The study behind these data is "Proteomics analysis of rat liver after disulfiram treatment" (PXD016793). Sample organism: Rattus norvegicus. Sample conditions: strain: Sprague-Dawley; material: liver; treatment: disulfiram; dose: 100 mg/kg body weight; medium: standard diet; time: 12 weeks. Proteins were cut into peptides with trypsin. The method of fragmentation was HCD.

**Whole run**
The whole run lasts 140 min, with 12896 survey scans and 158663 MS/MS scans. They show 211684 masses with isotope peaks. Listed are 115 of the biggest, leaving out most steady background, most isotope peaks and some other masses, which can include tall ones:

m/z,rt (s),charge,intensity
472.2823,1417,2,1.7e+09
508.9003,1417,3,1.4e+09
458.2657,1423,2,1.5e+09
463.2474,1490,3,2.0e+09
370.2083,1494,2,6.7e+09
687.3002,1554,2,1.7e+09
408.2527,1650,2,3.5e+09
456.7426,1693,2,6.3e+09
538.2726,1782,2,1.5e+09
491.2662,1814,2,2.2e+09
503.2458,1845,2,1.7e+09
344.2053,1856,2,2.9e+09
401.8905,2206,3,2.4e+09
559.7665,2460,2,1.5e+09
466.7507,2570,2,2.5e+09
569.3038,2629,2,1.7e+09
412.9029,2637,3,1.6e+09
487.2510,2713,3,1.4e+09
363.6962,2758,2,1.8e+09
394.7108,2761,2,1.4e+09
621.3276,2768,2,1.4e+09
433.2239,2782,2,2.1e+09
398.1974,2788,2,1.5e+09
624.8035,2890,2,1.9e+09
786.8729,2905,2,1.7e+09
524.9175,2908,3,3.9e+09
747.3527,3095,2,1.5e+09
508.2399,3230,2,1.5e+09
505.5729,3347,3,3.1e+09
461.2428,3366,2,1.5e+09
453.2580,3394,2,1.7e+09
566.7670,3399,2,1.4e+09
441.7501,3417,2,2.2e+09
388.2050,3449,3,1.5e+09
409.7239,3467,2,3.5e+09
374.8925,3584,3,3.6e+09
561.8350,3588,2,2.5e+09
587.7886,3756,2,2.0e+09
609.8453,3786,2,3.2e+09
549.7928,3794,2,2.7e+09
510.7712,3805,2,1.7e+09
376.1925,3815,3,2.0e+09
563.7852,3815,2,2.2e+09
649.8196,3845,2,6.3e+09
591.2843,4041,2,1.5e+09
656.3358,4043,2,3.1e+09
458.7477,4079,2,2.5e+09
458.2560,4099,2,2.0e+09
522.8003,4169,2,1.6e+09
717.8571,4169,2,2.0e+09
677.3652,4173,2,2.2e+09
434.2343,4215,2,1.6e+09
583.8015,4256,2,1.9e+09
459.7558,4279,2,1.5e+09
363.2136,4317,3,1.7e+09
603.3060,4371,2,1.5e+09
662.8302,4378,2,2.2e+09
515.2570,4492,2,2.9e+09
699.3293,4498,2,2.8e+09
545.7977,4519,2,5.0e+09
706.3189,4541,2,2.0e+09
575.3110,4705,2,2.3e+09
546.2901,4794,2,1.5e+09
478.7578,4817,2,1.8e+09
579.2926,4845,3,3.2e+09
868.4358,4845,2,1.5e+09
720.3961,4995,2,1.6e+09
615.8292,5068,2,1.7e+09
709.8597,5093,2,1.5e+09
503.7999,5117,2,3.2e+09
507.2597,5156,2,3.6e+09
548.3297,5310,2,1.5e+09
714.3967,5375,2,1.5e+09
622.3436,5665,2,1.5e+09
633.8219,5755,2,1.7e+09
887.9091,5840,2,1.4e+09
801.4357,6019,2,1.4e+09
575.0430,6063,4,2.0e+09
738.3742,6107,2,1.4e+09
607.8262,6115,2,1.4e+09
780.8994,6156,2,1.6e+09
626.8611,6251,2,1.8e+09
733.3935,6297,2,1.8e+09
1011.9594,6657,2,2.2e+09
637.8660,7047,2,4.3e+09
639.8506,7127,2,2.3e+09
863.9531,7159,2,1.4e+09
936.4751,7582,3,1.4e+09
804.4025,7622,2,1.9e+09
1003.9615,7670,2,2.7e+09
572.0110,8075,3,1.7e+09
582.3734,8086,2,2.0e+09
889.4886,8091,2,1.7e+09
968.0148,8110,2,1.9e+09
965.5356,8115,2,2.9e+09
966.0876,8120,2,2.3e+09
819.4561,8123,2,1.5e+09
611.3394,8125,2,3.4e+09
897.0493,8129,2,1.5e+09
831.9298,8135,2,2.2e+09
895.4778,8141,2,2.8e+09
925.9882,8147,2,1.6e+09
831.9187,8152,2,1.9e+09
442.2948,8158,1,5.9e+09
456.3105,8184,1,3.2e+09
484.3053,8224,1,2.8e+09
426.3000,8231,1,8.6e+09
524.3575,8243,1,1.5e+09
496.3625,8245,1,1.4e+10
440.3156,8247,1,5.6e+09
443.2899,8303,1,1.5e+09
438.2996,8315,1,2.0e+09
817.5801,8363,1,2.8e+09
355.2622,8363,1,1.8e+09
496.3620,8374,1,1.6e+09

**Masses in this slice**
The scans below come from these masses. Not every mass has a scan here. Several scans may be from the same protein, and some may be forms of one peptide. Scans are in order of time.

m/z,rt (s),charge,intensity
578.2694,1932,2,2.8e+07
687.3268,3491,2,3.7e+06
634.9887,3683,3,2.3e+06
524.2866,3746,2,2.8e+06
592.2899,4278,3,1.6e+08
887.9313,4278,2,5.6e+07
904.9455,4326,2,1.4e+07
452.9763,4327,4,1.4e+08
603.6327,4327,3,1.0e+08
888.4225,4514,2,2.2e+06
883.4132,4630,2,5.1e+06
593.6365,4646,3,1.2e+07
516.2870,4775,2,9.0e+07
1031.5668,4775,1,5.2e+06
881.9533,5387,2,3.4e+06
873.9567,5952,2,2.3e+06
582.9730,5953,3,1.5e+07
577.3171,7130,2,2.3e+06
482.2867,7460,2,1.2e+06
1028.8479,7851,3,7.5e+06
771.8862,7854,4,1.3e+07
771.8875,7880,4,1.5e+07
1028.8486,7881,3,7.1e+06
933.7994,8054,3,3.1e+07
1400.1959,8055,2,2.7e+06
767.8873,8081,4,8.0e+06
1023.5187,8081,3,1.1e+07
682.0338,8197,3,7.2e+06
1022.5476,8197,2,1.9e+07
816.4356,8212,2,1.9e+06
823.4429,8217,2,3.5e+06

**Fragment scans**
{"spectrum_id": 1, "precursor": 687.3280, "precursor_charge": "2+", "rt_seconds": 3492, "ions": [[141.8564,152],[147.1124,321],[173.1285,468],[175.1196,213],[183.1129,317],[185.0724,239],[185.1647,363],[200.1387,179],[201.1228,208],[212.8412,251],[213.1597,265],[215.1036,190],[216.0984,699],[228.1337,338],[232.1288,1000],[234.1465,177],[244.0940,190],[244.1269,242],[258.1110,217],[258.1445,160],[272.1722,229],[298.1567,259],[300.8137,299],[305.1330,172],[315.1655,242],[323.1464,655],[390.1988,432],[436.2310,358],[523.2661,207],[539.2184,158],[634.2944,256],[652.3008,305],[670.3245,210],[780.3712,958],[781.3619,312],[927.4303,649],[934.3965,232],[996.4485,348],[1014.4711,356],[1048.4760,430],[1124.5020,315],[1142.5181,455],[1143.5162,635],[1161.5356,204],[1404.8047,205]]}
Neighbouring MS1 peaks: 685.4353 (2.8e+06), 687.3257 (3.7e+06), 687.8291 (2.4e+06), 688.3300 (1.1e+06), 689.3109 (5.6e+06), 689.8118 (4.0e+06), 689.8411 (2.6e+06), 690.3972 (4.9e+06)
Sequence: GQHLSEQFSQVN
Chance of being right: 99%
Labelled peaks:
* 232.1288 = y2
* 780.3712 = b7
* 216.0984 = internal-SQ
* 323.1464 = b3
* 927.4303 = b8
* 1143.5162 = b10 iso1
* 173.1285 = internal-LS-28
* 1142.5181 = b10
* 436.2310 = b4
* 1014.4711 = b9
* 996.4485 = b9-18
* 228.1337 = internal-QV
* 183.1129 = internal-LS-18
* 1124.5020 = b10-18
* 652.3008 = b6
* 634.2944 = b6-18
* 315.1655 = internal-SQV
* 258.1110 = internal-EQ
* 201.1228 = internal-LS
* 523.2661 = b5
* 215.1036 = y2-17
* 200.1387 = internal-QV-28
* 305.1330 = b3-18

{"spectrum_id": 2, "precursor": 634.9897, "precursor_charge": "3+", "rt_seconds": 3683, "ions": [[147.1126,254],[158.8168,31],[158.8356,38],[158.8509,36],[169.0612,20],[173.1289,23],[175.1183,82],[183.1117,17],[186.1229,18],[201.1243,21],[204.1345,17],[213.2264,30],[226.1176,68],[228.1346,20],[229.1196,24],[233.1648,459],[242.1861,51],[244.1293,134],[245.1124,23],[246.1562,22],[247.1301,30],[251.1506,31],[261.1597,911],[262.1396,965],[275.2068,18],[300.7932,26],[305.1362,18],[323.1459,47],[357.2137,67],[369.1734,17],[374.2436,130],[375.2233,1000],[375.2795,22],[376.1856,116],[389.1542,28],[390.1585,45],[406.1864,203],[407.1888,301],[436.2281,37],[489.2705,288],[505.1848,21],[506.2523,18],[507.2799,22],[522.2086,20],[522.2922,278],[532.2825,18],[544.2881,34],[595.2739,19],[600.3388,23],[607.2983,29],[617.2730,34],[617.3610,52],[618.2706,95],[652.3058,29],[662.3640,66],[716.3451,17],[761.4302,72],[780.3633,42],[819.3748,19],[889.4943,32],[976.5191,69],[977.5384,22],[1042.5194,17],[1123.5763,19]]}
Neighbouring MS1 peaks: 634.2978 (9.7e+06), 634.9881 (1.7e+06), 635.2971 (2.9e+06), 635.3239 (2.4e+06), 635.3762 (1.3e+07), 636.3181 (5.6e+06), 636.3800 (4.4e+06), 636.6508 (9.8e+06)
Compared with scan 1, this peptide measures about 529.31 Da heavier. Shared peaks include scan 1's b3, b4, b6 and b7. Moved by the same mass: that scan's y2 to 761.4302 (y6 here).
Sequence: GQHLSEQFSQVNC[Carbamidomethyl]LKK
Chance of being right: 99%
Labelled peaks:
* 262.1396 = b5^2
* 147.1126 = y1
* 761.4302 = y6
* 976.5191 = y8
* 662.3640 = y5
* 323.1459 = b3
* 780.3633 = b7
* 436.2281 = b4
* 889.4943 = y7
* 652.3058 = b6
* 169.0612 = b2-17
* 1123.5763 = y9
* 305.1362 = b3-18
* 275.2068 = y2

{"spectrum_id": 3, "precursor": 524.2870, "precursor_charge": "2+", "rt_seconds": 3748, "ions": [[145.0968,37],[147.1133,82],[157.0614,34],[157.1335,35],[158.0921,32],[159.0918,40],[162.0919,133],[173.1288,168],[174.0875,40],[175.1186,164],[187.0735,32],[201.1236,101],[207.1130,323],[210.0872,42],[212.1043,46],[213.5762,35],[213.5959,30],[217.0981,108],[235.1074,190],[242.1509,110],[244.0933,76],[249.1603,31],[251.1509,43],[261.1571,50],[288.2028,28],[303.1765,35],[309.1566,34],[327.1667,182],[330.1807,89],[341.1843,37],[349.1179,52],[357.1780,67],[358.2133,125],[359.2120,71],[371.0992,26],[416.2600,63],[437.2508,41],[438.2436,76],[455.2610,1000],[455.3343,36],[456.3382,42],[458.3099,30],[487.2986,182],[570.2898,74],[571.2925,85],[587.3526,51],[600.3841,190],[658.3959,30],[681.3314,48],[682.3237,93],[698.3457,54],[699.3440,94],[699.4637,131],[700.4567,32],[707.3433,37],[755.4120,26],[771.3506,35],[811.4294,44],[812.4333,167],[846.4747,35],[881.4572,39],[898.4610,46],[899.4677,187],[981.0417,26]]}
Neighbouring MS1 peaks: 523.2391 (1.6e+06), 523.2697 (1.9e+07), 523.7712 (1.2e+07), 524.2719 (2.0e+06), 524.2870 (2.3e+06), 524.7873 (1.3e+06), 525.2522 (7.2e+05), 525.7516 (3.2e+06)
Sequence: NSM[Oxidation]VLALQR
Chance of being right: 99%
Labelled peaks:
* 600.3841 = y5
* 487.2986 = y4
* 175.1186 = y1
* 416.2600 = y3
* 349.1179 = b3
* 174.0875 = a2
* 303.1765 = y2
* 846.4747 = y7
* 158.0921 = y1-17

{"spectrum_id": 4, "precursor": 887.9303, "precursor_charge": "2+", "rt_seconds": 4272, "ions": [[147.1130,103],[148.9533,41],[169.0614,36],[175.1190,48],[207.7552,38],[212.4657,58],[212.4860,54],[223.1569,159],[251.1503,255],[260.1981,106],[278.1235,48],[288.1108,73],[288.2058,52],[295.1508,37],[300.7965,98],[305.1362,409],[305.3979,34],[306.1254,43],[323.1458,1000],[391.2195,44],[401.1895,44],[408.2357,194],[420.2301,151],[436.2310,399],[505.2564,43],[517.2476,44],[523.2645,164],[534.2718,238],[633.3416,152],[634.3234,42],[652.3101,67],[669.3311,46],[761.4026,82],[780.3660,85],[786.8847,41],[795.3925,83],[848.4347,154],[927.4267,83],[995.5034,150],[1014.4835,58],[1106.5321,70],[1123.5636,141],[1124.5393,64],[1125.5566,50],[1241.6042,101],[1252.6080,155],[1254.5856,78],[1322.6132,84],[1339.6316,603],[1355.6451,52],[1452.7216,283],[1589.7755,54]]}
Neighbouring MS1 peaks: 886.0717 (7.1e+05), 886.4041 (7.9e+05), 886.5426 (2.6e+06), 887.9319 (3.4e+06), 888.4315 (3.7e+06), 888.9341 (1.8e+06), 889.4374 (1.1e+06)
Relative to scan 2, this peptide measures about 128.10 Da lighter. The peaks in common include that scan's b3, b4, b6, b7 and y1. Shifted by that mass: scan 2's y5 to 534.2718 (y4 here), y6 to 633.3416 (y5 here), y7 to 761.4026 (y6 here), y8 to 848.4347 (y7 here).
Sequence: GQHLSEQFSQVNC[Carbamidomethyl]LK
Chance of being right: 99%
Labelled peaks:
* 323.1458 = b3
* 1339.6316 = y11
* 305.1362 = b3-18
* 436.2310 = b4
* 1452.7216 = y12
* 251.1503 = internal-HL
* 534.2718 = y4
* 408.2357 = a4
* 523.2645 = b5
* 223.1569 = internal-HL-28
* 1252.6080 = y10
* 848.4347 = y7
* 633.3416 = y5
* 420.2301 = y3
* 995.5034 = y8
* 1123.5636 = y9
* 260.1981 = y2
* 147.1130 = y1
* 1241.6042 = b11
* 780.3660 = b7
* 1322.6132 = y11-17
* 927.4267 = b8
* 795.3925 = y13^2
* 761.4026 = y6
* 1106.5321 = y9-17
* 652.3101 = b6
* 1014.4835 = b9
* 1589.7755 = y13
* 1355.6451 = b12
* 517.2476 = y4-17
* 306.1254 = b3-17
* 505.2564 = b5-18
* 786.8847 = y13-17^2
* 295.1508 = a3
* 169.0614 = b2-17

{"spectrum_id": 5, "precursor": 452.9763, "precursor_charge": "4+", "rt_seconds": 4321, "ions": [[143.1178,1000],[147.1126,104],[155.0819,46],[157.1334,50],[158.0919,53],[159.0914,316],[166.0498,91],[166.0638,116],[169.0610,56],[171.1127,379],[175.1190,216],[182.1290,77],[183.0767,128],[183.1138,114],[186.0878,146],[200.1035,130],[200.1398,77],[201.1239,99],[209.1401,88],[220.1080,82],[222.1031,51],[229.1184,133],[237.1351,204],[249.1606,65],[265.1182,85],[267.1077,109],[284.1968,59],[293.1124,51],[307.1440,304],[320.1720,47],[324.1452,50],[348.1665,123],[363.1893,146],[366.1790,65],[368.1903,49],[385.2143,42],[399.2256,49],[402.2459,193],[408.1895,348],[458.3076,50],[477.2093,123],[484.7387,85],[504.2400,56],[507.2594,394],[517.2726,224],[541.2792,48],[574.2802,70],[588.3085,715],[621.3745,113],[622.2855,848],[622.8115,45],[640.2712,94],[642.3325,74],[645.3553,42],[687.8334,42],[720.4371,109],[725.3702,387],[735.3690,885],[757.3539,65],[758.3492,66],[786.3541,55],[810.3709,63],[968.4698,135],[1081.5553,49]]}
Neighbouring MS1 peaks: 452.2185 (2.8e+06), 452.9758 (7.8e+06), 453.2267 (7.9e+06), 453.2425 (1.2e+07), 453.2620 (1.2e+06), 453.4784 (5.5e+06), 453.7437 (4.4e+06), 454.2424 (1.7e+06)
Sequence: AQVHEYLGWHADNIR
Chance of being right: 99%
Labelled peaks:
* 588.3085 = y5
* 725.3702 = y6
* 159.0914 = W immonium
* 517.2726 = y4
* 175.1190 = y1
* 402.2459 = y3
* 363.1893 = y6^2
* 968.4698 = y8
* 200.1035 = b2
* 183.0767 = b2-17
* 348.1665 = internal-VHE-18
* 484.7387 = y8^2
* 366.1790 = internal-VHE
* 504.2400 = y12^3
* 158.0919 = y1-17
* 1081.5553 = y9
* 541.2792 = y9^2
* 622.8115 = y10^2
Further peaks fit a co-eluting peptide: GLLDVTC[Carbamidomethyl]K/2 at m/z 453.24, with y1 147.1126, b2 171.1127, b3 284.1968, y2 307.1440, b4 399.2256, y3 408.1895, y4 507.2594, y5 622.2855, y6 735.3690

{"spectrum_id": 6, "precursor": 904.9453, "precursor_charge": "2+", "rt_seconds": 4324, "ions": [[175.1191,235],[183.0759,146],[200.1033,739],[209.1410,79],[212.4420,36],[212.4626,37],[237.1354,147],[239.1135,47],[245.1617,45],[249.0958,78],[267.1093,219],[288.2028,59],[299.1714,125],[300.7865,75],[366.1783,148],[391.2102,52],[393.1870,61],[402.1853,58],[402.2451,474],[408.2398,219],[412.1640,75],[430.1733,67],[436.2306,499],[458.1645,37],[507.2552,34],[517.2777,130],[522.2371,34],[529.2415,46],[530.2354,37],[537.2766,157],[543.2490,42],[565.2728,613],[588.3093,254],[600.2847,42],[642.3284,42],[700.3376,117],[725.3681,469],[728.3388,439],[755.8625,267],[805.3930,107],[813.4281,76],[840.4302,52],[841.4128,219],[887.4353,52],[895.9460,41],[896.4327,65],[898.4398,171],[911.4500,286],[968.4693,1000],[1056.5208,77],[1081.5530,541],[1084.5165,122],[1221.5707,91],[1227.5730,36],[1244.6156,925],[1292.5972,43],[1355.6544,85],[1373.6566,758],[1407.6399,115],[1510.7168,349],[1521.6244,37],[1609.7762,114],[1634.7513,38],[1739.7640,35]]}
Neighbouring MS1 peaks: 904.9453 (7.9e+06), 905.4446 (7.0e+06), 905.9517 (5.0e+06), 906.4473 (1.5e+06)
Same neutral mass as scan 5, at another charge and at about the same time. Shared peaks include scan 5's b2, y1, y3, y4, y5, y6, y8 and y9.
Sequence: AQVHEYLGWHADNIR
Chance of being right: 99%
Labelled peaks:
* 968.4693 = y8
* 1244.6156 = y10
* 1373.6566 = y11
* 200.1033 = b2
* 565.2728 = b5
* 1081.5530 = y9
* 436.2306 = b4
* 402.2451 = y3
* 725.3681 = y6
* 728.3388 = b6
* 1510.7168 = y12
* 911.4500 = y7
* 755.8625 = y12^2
* 588.3093 = y5
* 175.1191 = y1
* 841.4128 = b7
* 267.1093 = internal-HE
* 898.4398 = b8
* 537.2766 = a5
* 366.1783 = internal-VHE
* 237.1354 = internal-VH
* 183.0759 = b2-17
* 517.2777 = y4
* 299.1714 = b3
* 1084.5165 = b9
* 700.3376 = a6
* 1407.6399 = b12
* 1609.7762 = y13
* 805.3930 = y13^2
* 1221.5707 = b10
* 1355.6544 = y11-18
* 209.1410 = internal-VH-28
* 249.0958 = internal-HE-18
* 1056.5208 = a9
* 813.4281 = a7
* 412.1640 = internal-HEY-18
* 430.1733 = internal-HEY
* 896.4327 = parent-17^2
* 288.2028 = y2
* 239.1135 = internal-HE-28
* 529.2415 = internal-VHEY
* 895.9460 = parent-18^2
* 1634.7513 = b14

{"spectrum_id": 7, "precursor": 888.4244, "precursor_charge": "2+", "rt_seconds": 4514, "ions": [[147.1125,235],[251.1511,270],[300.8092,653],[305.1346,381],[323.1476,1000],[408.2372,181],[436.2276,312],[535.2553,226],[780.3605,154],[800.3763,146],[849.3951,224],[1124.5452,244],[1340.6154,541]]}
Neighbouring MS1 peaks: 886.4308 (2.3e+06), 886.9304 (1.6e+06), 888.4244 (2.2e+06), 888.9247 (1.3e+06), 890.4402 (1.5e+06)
Compared with scan 4, this peptide measures about 0.99 Da heavier. Shared peaks include scan 4's b3, b4, b7 and y1. Shifted by that mass: that scan's y4 to 535.2553, y9 to 1124.5452, y11 to 1340.6154.
Sequence: GQHLSEQFSQVN[Deamidated]C[Carbamidomethyl]LK
Chance of being right: 85%
Labelled peaks:
* 323.1476 = b3
* 1340.6154 = y11
* 305.1346 = b3-18
* 436.2276 = b4
* 251.1511 = internal-HL
* 1124.5452 = y9
* 147.1125 = y1
* 535.2553 = y4
* 408.2372 = a4
* 780.3605 = b7

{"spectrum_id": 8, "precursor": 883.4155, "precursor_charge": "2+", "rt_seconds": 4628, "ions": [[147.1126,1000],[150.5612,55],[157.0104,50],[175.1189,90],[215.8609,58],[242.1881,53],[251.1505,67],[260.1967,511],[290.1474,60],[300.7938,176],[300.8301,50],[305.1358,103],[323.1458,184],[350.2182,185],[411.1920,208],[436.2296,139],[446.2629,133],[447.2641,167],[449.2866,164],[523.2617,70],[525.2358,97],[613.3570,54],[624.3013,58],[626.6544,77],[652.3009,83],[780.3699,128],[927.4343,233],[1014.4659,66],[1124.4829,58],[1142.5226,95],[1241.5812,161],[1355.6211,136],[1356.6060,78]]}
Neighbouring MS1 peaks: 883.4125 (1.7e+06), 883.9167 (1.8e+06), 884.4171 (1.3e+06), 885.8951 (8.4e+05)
Compared with scan 4, this peptide measures about 9.03 Da lighter. Recurring here: that scan's b6, b7, b8, b9, b11, b12, y1 and y2. Moved by the same mass: that scan's y3 to 411.1920, y4 to 525.2358, y5 to 624.3013.
Sequence: GQHLSEQFSQVNC[Trioxidation]LK
Chance of being right: 90%
Labelled peaks:
* 147.1126 = y1
* 260.1967 = y2
* 927.4343 = b8
* 411.1920 = y3
* 323.1458 = b3
* 1241.5812 = b11
* 436.2296 = b4
* 1355.6211 = b12
* 780.3699 = b7
* 305.1358 = b3-18
* 525.2358 = y4
* 1142.5226 = b10
* 652.3009 = b6
* 523.2617 = b5
* 251.1505 = internal-HL
* 1014.4659 = b9
* 624.3013 = y5
* 242.1881 = y2-18

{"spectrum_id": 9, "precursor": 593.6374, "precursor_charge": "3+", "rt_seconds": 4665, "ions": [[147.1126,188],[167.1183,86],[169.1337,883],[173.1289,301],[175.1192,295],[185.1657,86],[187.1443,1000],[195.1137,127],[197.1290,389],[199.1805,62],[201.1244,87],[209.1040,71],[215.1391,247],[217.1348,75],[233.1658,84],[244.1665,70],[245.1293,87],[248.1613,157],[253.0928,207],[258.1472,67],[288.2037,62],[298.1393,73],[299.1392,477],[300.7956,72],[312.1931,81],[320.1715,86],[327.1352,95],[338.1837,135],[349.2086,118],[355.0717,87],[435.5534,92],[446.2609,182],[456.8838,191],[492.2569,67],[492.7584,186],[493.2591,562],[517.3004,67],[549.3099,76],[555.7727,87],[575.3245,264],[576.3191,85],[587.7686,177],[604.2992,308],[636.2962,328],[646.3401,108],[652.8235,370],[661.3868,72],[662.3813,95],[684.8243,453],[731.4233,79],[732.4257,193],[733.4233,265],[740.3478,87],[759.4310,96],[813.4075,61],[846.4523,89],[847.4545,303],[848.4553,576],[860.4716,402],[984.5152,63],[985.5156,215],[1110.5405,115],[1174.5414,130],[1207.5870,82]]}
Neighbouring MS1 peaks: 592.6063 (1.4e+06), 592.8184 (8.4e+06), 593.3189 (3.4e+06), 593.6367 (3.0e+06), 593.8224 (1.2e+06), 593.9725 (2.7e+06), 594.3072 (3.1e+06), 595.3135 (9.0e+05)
Sequence: TLPVPPPEAHASM[Oxidation]M[Oxidation]LR
Chance of being right: 99%
Labelled peaks:
* 187.1443 = a2
* 684.8243 = y12^2
* 197.1290 = b2-18
* 652.8235 = y12-64^2
* 636.2962 = y11^2
* 604.2992 = y11-64^2
* 175.1192 = y1
* 215.1391 = b2
* 587.7686 = y10^2
* 1174.5414 = y10
* 1110.5405 = y10-64
* 555.7727 = y10-64^2
* 740.3478 = y6
* 1207.5870 = y11-64
* 312.1931 = b3
* 298.1393 = internal-PEA
* 288.2037 = y2
* 813.4075 = y7-64

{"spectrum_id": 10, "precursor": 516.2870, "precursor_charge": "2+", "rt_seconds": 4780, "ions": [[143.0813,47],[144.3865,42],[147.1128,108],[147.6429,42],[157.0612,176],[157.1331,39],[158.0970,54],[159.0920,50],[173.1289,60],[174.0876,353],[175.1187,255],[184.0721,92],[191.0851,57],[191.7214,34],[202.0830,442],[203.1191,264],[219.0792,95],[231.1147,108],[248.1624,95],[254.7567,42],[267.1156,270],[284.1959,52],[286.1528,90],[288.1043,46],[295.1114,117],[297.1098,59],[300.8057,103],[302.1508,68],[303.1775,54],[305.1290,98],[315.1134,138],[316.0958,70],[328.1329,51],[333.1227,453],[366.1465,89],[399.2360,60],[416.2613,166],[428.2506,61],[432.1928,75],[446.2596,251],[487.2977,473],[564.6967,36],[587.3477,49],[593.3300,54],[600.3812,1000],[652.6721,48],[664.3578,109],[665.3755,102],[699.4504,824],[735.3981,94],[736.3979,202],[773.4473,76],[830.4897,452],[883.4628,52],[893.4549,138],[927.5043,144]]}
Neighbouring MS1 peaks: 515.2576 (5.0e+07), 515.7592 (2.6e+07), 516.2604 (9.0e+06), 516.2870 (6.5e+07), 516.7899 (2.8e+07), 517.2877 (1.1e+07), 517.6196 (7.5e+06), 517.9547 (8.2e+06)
Against scan 3, this peptide measures about 16.00 Da lighter. The peaks in common include scan 3's y1, y2, y3, y4 and y5. Shifted by that mass: that scan's b3 to 333.1227, y7 to 830.4897.
Sequence: NSMVLALQR
Chance of being right: 99%
Labelled peaks:
* 600.3812 = y5
* 699.4504 = y6
* 487.2977 = y4
* 333.1227 = b3
* 830.4897 = y7
* 202.0830 = b2
* 174.0876 = a2
* 203.1191 = internal-MV-28
* 175.1187 = y1
* 416.2613 = y3
* 315.1134 = b3-18
* 231.1147 = internal-MV
* 305.1290 = a3
* 219.0792 = internal-SM
* 184.0721 = b2-18
* 286.1528 = y2-17
* 432.1928 = b4
* 316.0958 = b3-17
* 399.2360 = y3-17
* 191.0851 = internal-SM-28
* 303.1775 = y2
* 284.1959 = internal-VLA
Further peaks fit a co-eluting peptide: M[Oxidation]FAAFPTTK/2 at m/z 515.26, with y1 147.1128, y2 248.1624, b2 295.1114, b3 366.1465, y4 446.2596, y5 593.3300, y7 735.3981

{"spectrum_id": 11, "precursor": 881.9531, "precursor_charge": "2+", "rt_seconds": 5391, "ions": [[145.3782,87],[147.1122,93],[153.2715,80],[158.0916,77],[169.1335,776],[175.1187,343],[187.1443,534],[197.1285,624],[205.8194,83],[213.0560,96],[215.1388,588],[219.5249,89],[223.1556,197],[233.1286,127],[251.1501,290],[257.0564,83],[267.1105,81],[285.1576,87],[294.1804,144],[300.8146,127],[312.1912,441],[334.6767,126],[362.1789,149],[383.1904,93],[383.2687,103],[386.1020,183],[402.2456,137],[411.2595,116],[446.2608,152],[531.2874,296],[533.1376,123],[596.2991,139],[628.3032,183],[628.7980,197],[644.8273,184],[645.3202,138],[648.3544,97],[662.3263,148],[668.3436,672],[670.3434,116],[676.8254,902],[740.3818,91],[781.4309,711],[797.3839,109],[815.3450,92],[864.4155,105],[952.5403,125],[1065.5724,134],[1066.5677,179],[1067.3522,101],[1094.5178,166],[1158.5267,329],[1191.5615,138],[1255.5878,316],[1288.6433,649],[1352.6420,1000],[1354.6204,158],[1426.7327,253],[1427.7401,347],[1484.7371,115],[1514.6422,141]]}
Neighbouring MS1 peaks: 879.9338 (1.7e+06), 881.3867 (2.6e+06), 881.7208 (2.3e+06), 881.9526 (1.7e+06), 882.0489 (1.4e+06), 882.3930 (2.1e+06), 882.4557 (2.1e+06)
Compared with scan 9, this peptide measures about 16.00 Da lighter. Shared peaks include that scan's b2, b3 and y1. Moved by the same mass, divided by the ion's charge: scan 9's y11^2 to 628.3032, y12^2 to 676.8254.
Sequence: TLPVPPPEAHASM[Oxidation]MLR
Chance of being right: 60%
Close rivals: TLPVPPPEAHASMM[Oxidation]LR - 30%
Labelled peaks for the first candidate:
* 1352.6420 = y12
* 676.8254 = y12^2
* 1288.6433 = y12-64
* 197.1285 = b2-18
* 215.1388 = b2
* 187.1443 = a2
* 312.1912 = b3
* 175.1187 = y1
* 1255.5878 = y11
* 644.8273 = y12-64^2
* 628.3032 = y11^2
* 294.1804 = b3-18
* 596.2991 = y11-64^2
* 411.2595 = b4
* 158.0916 = y1-17

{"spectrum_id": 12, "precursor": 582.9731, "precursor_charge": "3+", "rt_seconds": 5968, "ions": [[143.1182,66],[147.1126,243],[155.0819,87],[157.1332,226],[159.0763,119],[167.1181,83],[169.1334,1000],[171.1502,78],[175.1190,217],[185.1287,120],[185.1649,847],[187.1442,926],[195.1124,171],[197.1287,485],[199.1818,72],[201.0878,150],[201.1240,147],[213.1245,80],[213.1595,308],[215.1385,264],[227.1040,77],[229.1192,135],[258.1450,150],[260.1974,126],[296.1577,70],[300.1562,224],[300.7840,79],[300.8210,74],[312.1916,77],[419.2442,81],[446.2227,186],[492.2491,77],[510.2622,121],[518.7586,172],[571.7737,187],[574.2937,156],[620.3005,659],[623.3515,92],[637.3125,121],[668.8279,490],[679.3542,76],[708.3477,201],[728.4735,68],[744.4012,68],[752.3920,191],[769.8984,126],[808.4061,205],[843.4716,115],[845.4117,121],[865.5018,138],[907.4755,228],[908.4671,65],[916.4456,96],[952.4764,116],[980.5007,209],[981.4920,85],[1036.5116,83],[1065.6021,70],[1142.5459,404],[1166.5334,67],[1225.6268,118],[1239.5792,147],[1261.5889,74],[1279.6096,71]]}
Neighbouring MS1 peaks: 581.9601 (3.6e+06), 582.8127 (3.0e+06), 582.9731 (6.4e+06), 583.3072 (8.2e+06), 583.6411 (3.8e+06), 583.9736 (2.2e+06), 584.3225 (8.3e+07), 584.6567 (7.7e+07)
Relative to scan 9, this peptide measures about 31.99 Da lighter. Recurring here: that scan's b2, b3 and y1. Moved by the same mass, divided by the ion's charge: that scan's y6 to 708.3477, y10 to 1142.5459, y10^2 to 571.7737, y11^2 to 620.3005, y12^2 to 668.8279.
Sequence: TLPVPPPEAHASMMLR
Chance of being right: 99%
Labelled peaks:
* 187.1442 = a2
* 620.3005 = y11^2
* 668.8279 = y12^2
* 197.1287 = b2-18
* 1142.5459 = y10
* 215.1385 = b2
* 175.1190 = y1
* 708.3477 = y6
* 571.7737 = y10^2
* 1239.5792 = y11
* 845.4117 = y7
* 637.3125 = y5
* 916.4456 = y8
* 419.2442 = y3
* 312.1916 = b3

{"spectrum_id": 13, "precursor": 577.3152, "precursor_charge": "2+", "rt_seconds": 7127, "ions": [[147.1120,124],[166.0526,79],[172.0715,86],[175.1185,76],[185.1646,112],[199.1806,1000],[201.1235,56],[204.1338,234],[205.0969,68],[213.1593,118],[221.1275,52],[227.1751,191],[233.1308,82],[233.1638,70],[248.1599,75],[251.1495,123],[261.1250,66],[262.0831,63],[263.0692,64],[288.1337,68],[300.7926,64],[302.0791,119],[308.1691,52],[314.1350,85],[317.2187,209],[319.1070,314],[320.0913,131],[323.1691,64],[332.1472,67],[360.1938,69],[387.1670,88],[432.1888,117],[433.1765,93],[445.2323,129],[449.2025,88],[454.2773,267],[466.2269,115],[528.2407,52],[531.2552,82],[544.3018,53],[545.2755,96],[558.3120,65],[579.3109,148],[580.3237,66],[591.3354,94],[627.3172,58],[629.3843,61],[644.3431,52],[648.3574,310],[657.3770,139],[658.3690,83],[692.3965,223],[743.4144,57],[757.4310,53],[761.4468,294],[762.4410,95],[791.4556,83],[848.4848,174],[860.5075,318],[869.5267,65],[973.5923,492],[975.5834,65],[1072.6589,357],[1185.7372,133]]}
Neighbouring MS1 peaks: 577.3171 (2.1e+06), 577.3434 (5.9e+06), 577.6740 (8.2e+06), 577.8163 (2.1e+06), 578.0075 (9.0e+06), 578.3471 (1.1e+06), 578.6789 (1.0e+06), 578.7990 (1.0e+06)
Sequence: GTFGVLLW[Dioxidation]TK
Chance of being right: 40%
Labelled peaks:
* 692.3965 = y5
* 848.4848 = y7
* 579.3109 = y4
* 147.1120 = y1
* 466.2269 = y3
* 449.2025 = y3-17
* 791.4556 = y6
* 248.1599 = y2
* 288.1337 = b3-18

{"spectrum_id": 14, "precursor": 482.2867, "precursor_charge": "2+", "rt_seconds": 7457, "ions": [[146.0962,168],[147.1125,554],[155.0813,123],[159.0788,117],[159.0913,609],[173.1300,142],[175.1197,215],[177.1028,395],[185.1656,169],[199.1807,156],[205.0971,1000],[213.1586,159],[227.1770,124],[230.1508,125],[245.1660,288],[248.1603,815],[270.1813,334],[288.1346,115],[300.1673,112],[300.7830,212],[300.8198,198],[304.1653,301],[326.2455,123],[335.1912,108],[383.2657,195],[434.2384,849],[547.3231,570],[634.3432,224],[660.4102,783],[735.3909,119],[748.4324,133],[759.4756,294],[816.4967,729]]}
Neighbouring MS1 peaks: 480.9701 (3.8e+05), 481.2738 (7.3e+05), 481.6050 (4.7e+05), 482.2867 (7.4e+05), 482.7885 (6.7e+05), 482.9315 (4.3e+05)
Sequence: FGVLLWTK
Chance of being right: 99%
Labelled peaks:
* 205.0971 = b2
* 434.2384 = y3
* 248.1603 = y2
* 660.4102 = y5
* 816.4967 = y7
* 159.0913 = W immonium
* 547.3231 = y4
* 147.1125 = y1
* 177.1028 = a2
* 270.1813 = internal-GVL
* 304.1653 = b3
* 759.4756 = y6
* 383.2657 = internal-GVLL
* 185.1656 = internal-VL-28
* 213.1586 = internal-VL
* 199.1807 = internal-LL-28
* 230.1508 = y2-18
* 227.1770 = internal-LL
* 326.2455 = internal-VLL
* 288.1346 = internal-WT

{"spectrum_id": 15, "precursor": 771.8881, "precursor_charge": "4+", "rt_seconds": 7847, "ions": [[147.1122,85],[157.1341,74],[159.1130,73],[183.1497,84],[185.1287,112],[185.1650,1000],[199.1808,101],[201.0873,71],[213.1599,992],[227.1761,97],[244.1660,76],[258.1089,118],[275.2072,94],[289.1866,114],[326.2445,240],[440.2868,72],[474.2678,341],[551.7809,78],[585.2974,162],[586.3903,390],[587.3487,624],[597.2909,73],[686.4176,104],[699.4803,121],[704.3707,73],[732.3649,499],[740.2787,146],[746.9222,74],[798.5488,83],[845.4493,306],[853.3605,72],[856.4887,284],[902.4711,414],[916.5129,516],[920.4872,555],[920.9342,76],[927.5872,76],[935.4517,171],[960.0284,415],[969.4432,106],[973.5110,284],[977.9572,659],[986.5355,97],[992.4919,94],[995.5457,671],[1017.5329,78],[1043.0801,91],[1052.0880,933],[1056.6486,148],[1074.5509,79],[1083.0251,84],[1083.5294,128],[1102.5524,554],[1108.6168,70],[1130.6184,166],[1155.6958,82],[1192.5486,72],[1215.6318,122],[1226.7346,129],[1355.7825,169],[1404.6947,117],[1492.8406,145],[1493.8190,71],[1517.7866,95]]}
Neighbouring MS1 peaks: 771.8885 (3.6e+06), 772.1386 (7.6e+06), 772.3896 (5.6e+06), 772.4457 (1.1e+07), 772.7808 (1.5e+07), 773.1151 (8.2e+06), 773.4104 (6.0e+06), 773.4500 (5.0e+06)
Sequence: ERVEAFLGAELC[Carbamidomethyl]QEAHNPIM[Oxidation]SVLGQAAK
Chance of being right: 98%
Labelled peaks:
* 977.9572 = b17^2
* 587.3487 = y6
* 920.4872 = y9
* 1102.5524 = b10
* 732.3649 = b6
* 902.4711 = b8
* 474.2678 = y5
* 845.4493 = b7
* 856.4887 = y9-64
* 973.5110 = b9
* 935.4517 = y17^2
* 1130.6184 = y11
* 585.2974 = b5
* 1083.5294 = y20-17^2
* 1215.6318 = b11
* 258.1089 = internal-GAE
* 289.1866 = y3
* 969.4432 = b17-17^2
* 686.4176 = y7
* 147.1122 = y1
* 1083.0251 = b19^2
* 1074.5509 = a10
* 551.7809 = b10^2
* 920.9342 = b16^2
* 704.3707 = a6
Further peaks fit a co-eluting peptide: VLLASPELHEAVEEVLPTLKK/3 at m/z 772.45, with b2 213.1599, y2 275.2072, b3 326.2445, y5 586.3903, y7 798.5488, y8 927.5872, y10 1155.6958, y11 1226.7346, y12 1355.7825, y13 1492.8406, b14 1517.7866

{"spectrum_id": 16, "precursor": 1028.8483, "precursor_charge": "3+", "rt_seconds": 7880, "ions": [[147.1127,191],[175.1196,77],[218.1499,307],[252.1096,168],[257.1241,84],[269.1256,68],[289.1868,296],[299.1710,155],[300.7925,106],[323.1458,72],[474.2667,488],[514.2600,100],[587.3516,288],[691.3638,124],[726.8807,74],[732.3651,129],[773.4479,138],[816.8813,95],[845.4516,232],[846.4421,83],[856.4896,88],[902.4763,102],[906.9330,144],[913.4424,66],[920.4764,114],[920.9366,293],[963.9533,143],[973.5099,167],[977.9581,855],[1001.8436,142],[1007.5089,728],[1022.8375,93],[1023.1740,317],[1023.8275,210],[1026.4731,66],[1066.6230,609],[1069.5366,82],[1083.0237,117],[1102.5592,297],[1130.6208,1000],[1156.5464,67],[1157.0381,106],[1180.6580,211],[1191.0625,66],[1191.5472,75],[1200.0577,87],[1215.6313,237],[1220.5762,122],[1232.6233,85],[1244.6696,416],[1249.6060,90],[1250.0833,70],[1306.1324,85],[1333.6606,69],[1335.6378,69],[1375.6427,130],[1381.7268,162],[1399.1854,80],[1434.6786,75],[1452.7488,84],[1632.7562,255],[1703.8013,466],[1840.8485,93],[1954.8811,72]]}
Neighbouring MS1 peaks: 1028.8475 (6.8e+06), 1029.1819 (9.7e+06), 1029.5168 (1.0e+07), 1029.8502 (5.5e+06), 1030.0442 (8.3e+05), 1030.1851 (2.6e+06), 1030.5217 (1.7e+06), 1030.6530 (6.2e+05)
Same neutral mass as scan 15, at another charge. The peaks in common include scan 15's b17^2, b19^2, y1, y3, y5, y6, y9 and y11.
Sequence: ERVEAFLGAELC[Carbamidomethyl]QEAHNPIM[Oxidation]SVLGQAAK
Chance of being right: 95%
Labelled peaks:
* 1130.6208 = y11
* 977.9581 = b17^2
* 1007.5089 = parent-64^3
* 1066.6230 = y11-64
* 474.2667 = y5
* 1703.8013 = b15
* 1244.6696 = y12
* 1023.1740 = parent-17^3
* 218.1499 = y2
* 1102.5592 = b10
* 289.1868 = y3
* 920.9366 = b16^2
* 587.3516 = y6
* 1632.7562 = b14
* 1215.6313 = b11
* 845.4516 = b7
* 1180.6580 = y12-64
* 147.1127 = y1
* 252.1096 = internal-HN
* 973.5099 = b9
* 1381.7268 = y13
* 299.1710 = internal-LGQ
* 773.4479 = y8
* 1375.6427 = b12
* 732.3651 = b6
* 691.3638 = y13^2
* 1083.0237 = b19^2
* 920.4764 = y9
* 1157.0381 = b20^2 iso1
* 902.4763 = b8
* 514.2600 = b4
* 816.8813 = b14^2
* 1022.8375 = parent-18^3
* 1840.8485 = b16
* 1249.6060 = b22^2
* 856.4896 = y9-64
* 1200.0577 = b21^2
* 1306.1324 = b23^2
* 1452.7488 = y14
* 257.1241 = internal-GQA
* 846.4421 = y16-18^2
* 1191.5472 = b21-17^2
* 726.8807 = y14^2
* 1954.8811 = b17
* 323.1458 = internal-AHN
* 269.1256 = b2-17
* 1156.5464 = b20^2
* 1026.4731 = b18^2
* 1191.0625 = b21-18^2

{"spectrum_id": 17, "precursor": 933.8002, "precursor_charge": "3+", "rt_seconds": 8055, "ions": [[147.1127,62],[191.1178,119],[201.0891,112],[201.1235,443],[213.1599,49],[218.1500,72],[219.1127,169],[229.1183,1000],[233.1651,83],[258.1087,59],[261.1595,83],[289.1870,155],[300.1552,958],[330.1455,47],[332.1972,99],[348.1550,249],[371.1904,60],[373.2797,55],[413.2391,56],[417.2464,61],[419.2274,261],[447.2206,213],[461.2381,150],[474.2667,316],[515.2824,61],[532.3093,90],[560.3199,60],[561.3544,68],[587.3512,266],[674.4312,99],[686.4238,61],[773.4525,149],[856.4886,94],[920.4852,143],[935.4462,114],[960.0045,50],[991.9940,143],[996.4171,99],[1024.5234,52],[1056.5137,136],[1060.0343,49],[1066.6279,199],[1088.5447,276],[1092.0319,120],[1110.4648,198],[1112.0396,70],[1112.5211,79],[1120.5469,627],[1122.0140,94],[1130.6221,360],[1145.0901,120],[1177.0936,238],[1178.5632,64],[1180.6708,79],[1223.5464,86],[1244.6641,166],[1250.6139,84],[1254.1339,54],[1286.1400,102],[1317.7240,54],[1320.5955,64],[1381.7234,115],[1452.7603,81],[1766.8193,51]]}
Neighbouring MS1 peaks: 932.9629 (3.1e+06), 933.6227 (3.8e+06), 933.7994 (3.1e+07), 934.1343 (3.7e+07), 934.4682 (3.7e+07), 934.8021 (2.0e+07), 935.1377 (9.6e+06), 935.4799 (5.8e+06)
Relative to scan 16, this peptide measures about 285.14 Da lighter. The peaks in common include that scan's y5, y6, y8, y9, y11, y12, y13 and y14. Shifted by that mass: scan 16's b4 to 229.1183 (b2 here), b6 to 447.2206 (b4 here).
Sequence: VEAFLGAELC[Carbamidomethyl]QEAHNPIM[Oxidation]SVLGQAAK
Chance of being right: 99%
Labelled peaks:
* 229.1183 = b2
* 300.1552 = b3
* 1120.5469 = y21^2
* 201.1235 = a2
* 1130.6221 = y11
* 474.2667 = y5
* 1088.5447 = y21-64^2
* 587.3512 = y6
* 419.2274 = a4
* 348.1550 = internal-EAF
* 1177.0936 = y22^2
* 447.2206 = b4
* 1066.6279 = y11-64
* 219.1127 = internal-AF
* 1244.6641 = y12
* 289.1870 = y3
* 461.2381 = internal-EAFL
* 773.4525 = y8
* 920.4852 = y9
* 991.9940 = y18^2
* 1056.5137 = y19^2
* 1145.0901 = y22-64^2
* 1092.0319 = y20^2
* 191.1178 = internal-AF-28
* 1381.7234 = y13
* 935.4462 = y17^2
* 1286.1400 = y24^2
* 332.1972 = internal-AFL
* 856.4886 = y9-64
* 1250.6139 = y23^2
* 233.1651 = internal-FL-28
* 261.1595 = internal-FL
* 1452.7603 = y14
* 1180.6708 = y12-64
* 218.1500 = y2
* 1112.0396 = y21-17^2
* 147.1127 = y1
* 417.2464 = y4
* 686.4238 = y7
* 371.1904 = internal-LGAE
* 258.1087 = internal-QE
* 1254.1339 = y24-64^2
* 1317.7240 = y13-64
* 1766.8193 = b16
* 213.1599 = internal-VL
* 1060.0343 = y20-64^2
* 330.1455 = internal-EAF-18

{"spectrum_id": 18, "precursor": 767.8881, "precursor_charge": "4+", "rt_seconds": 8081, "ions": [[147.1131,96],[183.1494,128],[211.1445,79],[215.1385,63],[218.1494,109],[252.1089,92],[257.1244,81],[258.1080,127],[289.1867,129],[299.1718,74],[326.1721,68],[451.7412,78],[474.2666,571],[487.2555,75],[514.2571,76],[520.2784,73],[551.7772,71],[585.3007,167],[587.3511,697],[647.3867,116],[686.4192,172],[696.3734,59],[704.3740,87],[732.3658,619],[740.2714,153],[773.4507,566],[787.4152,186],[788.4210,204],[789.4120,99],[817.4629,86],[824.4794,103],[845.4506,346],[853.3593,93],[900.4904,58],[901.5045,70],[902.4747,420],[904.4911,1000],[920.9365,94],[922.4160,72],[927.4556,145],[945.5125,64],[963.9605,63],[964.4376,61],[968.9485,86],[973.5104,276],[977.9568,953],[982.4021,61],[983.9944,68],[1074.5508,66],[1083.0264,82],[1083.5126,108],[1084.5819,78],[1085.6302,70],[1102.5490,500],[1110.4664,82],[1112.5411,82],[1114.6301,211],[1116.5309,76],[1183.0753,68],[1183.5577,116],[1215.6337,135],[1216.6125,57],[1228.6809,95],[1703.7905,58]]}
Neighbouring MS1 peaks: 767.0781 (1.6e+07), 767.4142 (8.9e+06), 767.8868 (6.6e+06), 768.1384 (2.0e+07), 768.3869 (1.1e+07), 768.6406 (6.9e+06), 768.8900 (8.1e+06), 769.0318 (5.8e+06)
Against scan 16, this peptide measures about 16.00 Da lighter. Recurring here: that scan's b17^2, b19^2, y1, y2, y3, y5, y6 and y8. Moved by the same mass: scan 16's y9 to 904.4911, y11 to 1114.6301, y12 to 1228.6809.
Sequence: ERVEAFLGAELC[Carbamidomethyl]QEAHNPIMSVLGQAAK
Chance of being right: 98%
Labelled peaks:
* 904.4911 = y9
* 977.9568 = b17^2
* 587.3511 = y6
* 732.3658 = b6
* 474.2666 = y5
* 773.4507 = y8
* 1102.5490 = b10
* 902.4747 = b8
* 845.4506 = b7
* 973.5104 = b9
* 1114.6301 = y11
* 686.4192 = y7
* 585.3007 = b5
* 927.4556 = y17^2
* 1215.6337 = b11
* 289.1867 = y3
* 183.1494 = internal-PI-28
* 258.1080 = internal-QE
* 1183.5577 = b21-17^2
* 218.1494 = y2
* 147.1131 = y1
* 1228.6809 = y12
* 920.9365 = b16^2
* 252.1089 = internal-HN
* 704.3740 = a6
* 968.9485 = b17-18^2
* 1083.0264 = b19^2
* 1112.5411 = y21^2
* 257.1244 = internal-GQA
* 211.1445 = internal-PI
* 451.7412 = b8^2
* 514.2571 = b4
* 487.2555 = b9^2
* 299.1718 = internal-LGQ
* 551.7772 = b10^2
* 983.9944 = y18^2
* 1074.5508 = a10
* 945.5125 = a9
* 1703.7905 = b15

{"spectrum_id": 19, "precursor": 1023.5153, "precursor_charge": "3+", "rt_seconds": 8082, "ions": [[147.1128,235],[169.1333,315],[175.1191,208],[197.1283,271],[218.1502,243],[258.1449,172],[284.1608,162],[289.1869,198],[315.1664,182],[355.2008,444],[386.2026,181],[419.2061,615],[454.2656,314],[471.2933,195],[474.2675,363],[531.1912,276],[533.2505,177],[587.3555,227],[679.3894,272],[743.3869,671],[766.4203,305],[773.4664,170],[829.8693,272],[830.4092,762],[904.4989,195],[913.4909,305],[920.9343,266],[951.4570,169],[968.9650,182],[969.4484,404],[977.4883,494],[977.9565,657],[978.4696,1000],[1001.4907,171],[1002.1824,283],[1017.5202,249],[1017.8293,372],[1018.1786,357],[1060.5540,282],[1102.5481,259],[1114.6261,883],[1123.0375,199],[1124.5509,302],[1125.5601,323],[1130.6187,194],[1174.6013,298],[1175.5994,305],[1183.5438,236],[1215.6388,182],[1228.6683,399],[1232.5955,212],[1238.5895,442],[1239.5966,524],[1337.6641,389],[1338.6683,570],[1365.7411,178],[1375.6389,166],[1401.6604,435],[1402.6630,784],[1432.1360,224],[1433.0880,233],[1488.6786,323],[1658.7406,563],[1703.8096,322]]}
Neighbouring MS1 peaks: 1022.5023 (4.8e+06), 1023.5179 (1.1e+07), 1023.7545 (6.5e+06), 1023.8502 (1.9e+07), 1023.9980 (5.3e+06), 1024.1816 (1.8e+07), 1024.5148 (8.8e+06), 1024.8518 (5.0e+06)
The same neutral mass as scan 18, at another charge and at about the same time. Recurring here: that scan's y1, y2, y3, y5, y6, y9, y11 and y12.
Sequence: ERVEAFLGAELC[Carbamidomethyl]QEAHNPIMSVLGQAAK
Chance of being right: 90%
Labelled peaks:
* 1114.6261 = y11
* 977.9565 = b17^2
* 969.4484 = b17-17^2
* 1228.6683 = y12
* 1017.8293 = parent-17^3
* 474.2675 = y5
* 1703.8096 = b15
* 920.9343 = b16^2
* 1102.5481 = b10
* 1017.5202 = parent-18^3
* 218.1502 = y2
* 1183.5438 = b21-17^2
* 147.1128 = y1
* 587.3555 = y6
* 1232.5955 = b22-18^2
* 289.1869 = y3
* 904.4989 = y9
* 1215.6388 = b11
* 968.9650 = b17-18^2
* 1365.7411 = y13

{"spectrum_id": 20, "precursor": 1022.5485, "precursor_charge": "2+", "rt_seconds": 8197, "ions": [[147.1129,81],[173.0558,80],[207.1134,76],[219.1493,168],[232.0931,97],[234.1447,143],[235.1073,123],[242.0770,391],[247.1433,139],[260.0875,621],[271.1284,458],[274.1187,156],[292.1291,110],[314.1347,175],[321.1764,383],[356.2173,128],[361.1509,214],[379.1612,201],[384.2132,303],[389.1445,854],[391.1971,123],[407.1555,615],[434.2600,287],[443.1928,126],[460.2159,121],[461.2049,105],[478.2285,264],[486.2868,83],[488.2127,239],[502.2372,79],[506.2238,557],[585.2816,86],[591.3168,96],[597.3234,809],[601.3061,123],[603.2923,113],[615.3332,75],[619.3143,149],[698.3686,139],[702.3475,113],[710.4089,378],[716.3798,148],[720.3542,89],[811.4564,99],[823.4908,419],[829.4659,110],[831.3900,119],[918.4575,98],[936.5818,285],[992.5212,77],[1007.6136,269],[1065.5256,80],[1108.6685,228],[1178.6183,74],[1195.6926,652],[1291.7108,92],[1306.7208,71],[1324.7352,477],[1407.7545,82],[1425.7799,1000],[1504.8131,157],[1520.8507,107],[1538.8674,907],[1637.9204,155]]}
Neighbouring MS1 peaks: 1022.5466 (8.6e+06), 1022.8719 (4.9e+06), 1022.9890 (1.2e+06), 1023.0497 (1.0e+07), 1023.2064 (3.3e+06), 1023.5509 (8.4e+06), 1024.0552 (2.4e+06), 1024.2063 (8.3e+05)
Sequence: DGSFVLTESTAILIYLSSK
Chance of being right: 99%
Labelled peaks:
* 1425.7799 = y13
* 1538.8674 = y14
* 389.1445 = b4-18
* 597.3234 = y5
* 1195.6926 = y11
* 260.0875 = b3
* 407.1555 = b4
* 506.2238 = b5
* 1324.7352 = y12
* 823.4908 = y7
* 242.0770 = b3-18
* 321.1764 = y3
* 710.4089 = y6
* 434.2600 = y4
* 936.5818 = y8
* 1007.6136 = y9
* 478.2285 = a5
* 488.2127 = b5-18
* 1108.6685 = y10
* 379.1612 = a4
* 219.1493 = internal-FV-28
* 274.1187 = internal-GSF-18
* 619.3143 = b6
* 234.1447 = y2
* 247.1433 = internal-FV
* 235.1073 = internal-SF
* 391.1971 = internal-GSFV
* 831.3900 = b8-18
* 702.3475 = b7-18
* 292.1291 = internal-GSF
* 1520.8507 = y14-18
* 232.0931 = a3
* 591.3168 = a6
* 720.3542 = b7
* 147.1129 = y1
* 173.0558 = b2
* 207.1134 = internal-SF-28
* 1306.7208 = y12-18

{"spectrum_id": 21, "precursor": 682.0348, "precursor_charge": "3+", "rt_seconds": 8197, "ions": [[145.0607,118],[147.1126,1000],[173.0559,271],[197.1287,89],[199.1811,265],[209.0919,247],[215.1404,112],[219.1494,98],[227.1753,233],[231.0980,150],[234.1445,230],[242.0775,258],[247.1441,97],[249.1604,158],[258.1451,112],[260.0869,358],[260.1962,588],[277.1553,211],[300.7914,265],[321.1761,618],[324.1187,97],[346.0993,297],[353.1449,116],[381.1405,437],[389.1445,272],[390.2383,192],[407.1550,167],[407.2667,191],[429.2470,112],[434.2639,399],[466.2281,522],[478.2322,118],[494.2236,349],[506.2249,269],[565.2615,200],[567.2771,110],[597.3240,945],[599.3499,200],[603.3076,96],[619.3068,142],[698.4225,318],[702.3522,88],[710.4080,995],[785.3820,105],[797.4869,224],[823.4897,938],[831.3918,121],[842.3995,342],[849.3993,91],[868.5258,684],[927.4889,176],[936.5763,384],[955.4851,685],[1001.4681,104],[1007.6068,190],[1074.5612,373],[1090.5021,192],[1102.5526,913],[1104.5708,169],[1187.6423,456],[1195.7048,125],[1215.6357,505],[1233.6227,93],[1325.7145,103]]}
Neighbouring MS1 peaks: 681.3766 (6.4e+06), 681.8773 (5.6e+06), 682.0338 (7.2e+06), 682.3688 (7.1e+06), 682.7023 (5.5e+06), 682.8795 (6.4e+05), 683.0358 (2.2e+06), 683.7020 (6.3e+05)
Same neutral mass as scan 20, in a different charge state and at about the same time. Shared peaks include that scan's y3, y4, y5, y6, y7, y8, y9 and y11.
Sequence: DGSFVLTESTAILIYLSSK
Chance of being right: 99%
Labelled peaks:
* 147.1126 = y1
* 710.4080 = y6
* 597.3240 = y5
* 823.4897 = y7
* 321.1761 = y3
* 434.2639 = y4
* 936.5763 = y8
* 260.0869 = b3
* 389.1445 = b4-18
* 173.0559 = b2
* 506.2249 = b5
* 199.1811 = internal-IL-28
* 242.0775 = b3-18
* 227.1753 = internal-IL
* 234.1445 = y2
* 277.1553 = internal-IY
* 1090.5021 = b11-18
* 390.2383 = internal-LIY
* 1007.6068 = y9
* 407.1550 = b4
* 249.1604 = internal-IY-28
* 231.0980 = internal-TE
* 619.3068 = b6
* 1195.7048 = y11
* 831.3918 = b8-18
* 478.2322 = a5
* 145.0607 = a2
* 215.1404 = internal-LT
* 219.1494 = internal-FV-28
* 247.1441 = internal-FV
* 849.3993 = b8
* 197.1287 = internal-LT-18
* 702.3522 = b7-18

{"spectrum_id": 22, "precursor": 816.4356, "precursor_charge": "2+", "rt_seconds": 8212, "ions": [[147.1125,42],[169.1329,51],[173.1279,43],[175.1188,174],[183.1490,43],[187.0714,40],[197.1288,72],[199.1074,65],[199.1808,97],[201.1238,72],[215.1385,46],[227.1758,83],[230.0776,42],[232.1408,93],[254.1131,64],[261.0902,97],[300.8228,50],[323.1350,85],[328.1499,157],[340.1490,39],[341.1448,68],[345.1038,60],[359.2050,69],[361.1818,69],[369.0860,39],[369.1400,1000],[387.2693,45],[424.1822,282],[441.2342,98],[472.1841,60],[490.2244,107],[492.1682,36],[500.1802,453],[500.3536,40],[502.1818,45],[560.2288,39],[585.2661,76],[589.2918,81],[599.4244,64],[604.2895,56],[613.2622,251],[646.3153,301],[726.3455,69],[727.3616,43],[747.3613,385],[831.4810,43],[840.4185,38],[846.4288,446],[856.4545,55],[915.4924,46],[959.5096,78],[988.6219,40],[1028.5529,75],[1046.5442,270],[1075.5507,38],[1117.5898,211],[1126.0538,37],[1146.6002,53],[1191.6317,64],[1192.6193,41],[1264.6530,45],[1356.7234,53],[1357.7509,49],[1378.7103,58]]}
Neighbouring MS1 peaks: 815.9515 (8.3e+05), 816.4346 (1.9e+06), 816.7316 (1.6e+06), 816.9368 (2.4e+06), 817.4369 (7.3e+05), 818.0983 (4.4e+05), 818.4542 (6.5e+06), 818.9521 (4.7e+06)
Sequence: [Formyl]-GLELYLDLLSQPSR
Chance of being right: 35%
Labelled peaks:
* 175.1188 = y1
* 328.1499 = b3
* 441.2342 = b4
* 359.2050 = y3
* 199.1074 = b2
* 1191.6317 = y10
* 604.2895 = b5
* 915.4924 = y8

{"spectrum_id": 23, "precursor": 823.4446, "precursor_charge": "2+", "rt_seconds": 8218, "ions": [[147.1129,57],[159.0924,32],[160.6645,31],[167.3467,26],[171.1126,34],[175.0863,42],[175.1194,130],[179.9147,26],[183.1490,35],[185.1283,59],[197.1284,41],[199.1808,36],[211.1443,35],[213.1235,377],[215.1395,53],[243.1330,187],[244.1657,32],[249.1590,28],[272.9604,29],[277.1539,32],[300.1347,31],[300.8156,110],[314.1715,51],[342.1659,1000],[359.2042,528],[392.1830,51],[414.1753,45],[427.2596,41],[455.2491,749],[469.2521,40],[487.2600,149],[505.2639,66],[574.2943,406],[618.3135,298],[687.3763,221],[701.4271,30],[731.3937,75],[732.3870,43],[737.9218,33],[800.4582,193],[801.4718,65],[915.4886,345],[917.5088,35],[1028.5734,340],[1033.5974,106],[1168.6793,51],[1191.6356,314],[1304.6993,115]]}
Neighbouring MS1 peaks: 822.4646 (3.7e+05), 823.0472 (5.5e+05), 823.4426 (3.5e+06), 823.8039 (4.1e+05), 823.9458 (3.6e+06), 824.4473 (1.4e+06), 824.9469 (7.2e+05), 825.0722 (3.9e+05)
Sequence: [Acetyl]-GLELYLDLLSQPSR
Chance of being right: 99%
Labelled peaks:
* 342.1659 = b3
* 455.2491 = b4
* 359.2042 = y3
* 574.2943 = y5
* 213.1235 = b2
* 915.4886 = y8
* 1028.5734 = y9
* 1191.6356 = y10
* 618.3135 = b5
* 687.3763 = y6
* 800.4582 = y7
* 243.1330 = internal-LE
* 487.2600 = y4
* 175.1194 = y1
* 731.3937 = b6
* 505.2639 = internal-LYLD
* 185.1283 = a2
* 215.1395 = internal-LE-28
* 314.1715 = a3
* 392.1830 = internal-YLD
* 469.2521 = y4-18
* 277.1539 = internal-LY
* 249.1590 = internal-LY-28

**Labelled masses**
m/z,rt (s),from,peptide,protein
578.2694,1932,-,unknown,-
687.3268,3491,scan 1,GQHLSEQFSQVN,Gstt2
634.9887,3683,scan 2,GQHLSEQFSQVNC[Carbamidomethyl]LKK,Gstt2
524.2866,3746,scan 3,NSM[Oxidation]VLALQR,Gstt2
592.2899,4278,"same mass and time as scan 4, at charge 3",GQHLSEQFSQVNC[Carbamidomethyl]LK,Gstt2
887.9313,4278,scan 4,GQHLSEQFSQVNC[Carbamidomethyl]LK,Gstt2
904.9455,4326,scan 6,AQVHEYLGWHADNIR,Gstt2
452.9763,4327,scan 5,AQVHEYLGWHADNIR,Gstt2
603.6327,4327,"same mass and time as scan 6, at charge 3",AQVHEYLGWHADNIR,Gstt2
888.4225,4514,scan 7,GQHLSEQFSQVN[Deamidated]C[Carbamidomethyl]LK,Gstt2
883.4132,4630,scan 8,GQHLSEQFSQVNC[Trioxidation]LK,Gstt2
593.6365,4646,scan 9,TLPVPPPEAHASM[Oxidation]M[Oxidation]LR,Gstt2
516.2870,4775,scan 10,NSMVLALQR,Gstt2
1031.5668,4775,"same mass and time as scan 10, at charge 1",NSMVLALQR,Gstt2
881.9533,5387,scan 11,TLPVPPPEAHASM[Oxidation]MLR (site uncertain),Gstt2
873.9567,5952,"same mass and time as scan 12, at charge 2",TLPVPPPEAHASMMLR,Gstt2
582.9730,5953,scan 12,TLPVPPPEAHASMMLR,Gstt2
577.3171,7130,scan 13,GTFGVLLW[Dioxidation]TK (only a guess),"Gstt2, if the peptide is right"
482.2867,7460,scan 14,FGVLLWTK,Gstt2
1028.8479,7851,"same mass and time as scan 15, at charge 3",ERVEAFLGAELC[Carbamidomethyl]QEAHNPIM[Oxidation]SVLGQAAK,Gstt2
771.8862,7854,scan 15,ERVEAFLGAELC[Carbamidomethyl]QEAHNPIM[Oxidation]SVLGQAAK,Gstt2
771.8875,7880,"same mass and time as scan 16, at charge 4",ERVEAFLGAELC[Carbamidomethyl]QEAHNPIM[Oxidation]SVLGQAAK,Gstt2
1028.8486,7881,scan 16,ERVEAFLGAELC[Carbamidomethyl]QEAHNPIM[Oxidation]SVLGQAAK,Gstt2
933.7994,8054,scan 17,VEAFLGAELC[Carbamidomethyl]QEAHNPIM[Oxidation]SVLGQAAK,Gstt2
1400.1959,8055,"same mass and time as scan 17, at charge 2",VEAFLGAELC[Carbamidomethyl]QEAHNPIM[Oxidation]SVLGQAAK,Gstt2
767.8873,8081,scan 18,ERVEAFLGAELC[Carbamidomethyl]QEAHNPIMSVLGQAAK,Gstt2
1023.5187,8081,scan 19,ERVEAFLGAELC[Carbamidomethyl]QEAHNPIMSVLGQAAK,Gstt2
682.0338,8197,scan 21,DGSFVLTESTAILIYLSSK,Gstt2
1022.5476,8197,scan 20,DGSFVLTESTAILIYLSSK,Gstt2
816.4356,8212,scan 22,[Formyl]-GLELYLDLLSQPSR (only a guess),"Gstt2, if the peptide is right"
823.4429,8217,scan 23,[Acetyl]-GLELYLDLLSQPSR,Gstt2

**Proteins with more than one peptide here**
- Scans 1, 2, 3, 4, 5, 6, 7, 8, 9, 10, 11, 12, 14, 15, 16, 17, 18, 19, 20, 21 and 23: 11 peptides of Glutathione S-transferase theta-2 (Gstt2, P30713). These scans cover residues 2-15, 38-53, 59-77, 93-107, 110-117, 137-145, 195-222 and 224-239 of its 244 residues. Scans 13 and 22 may belong here too.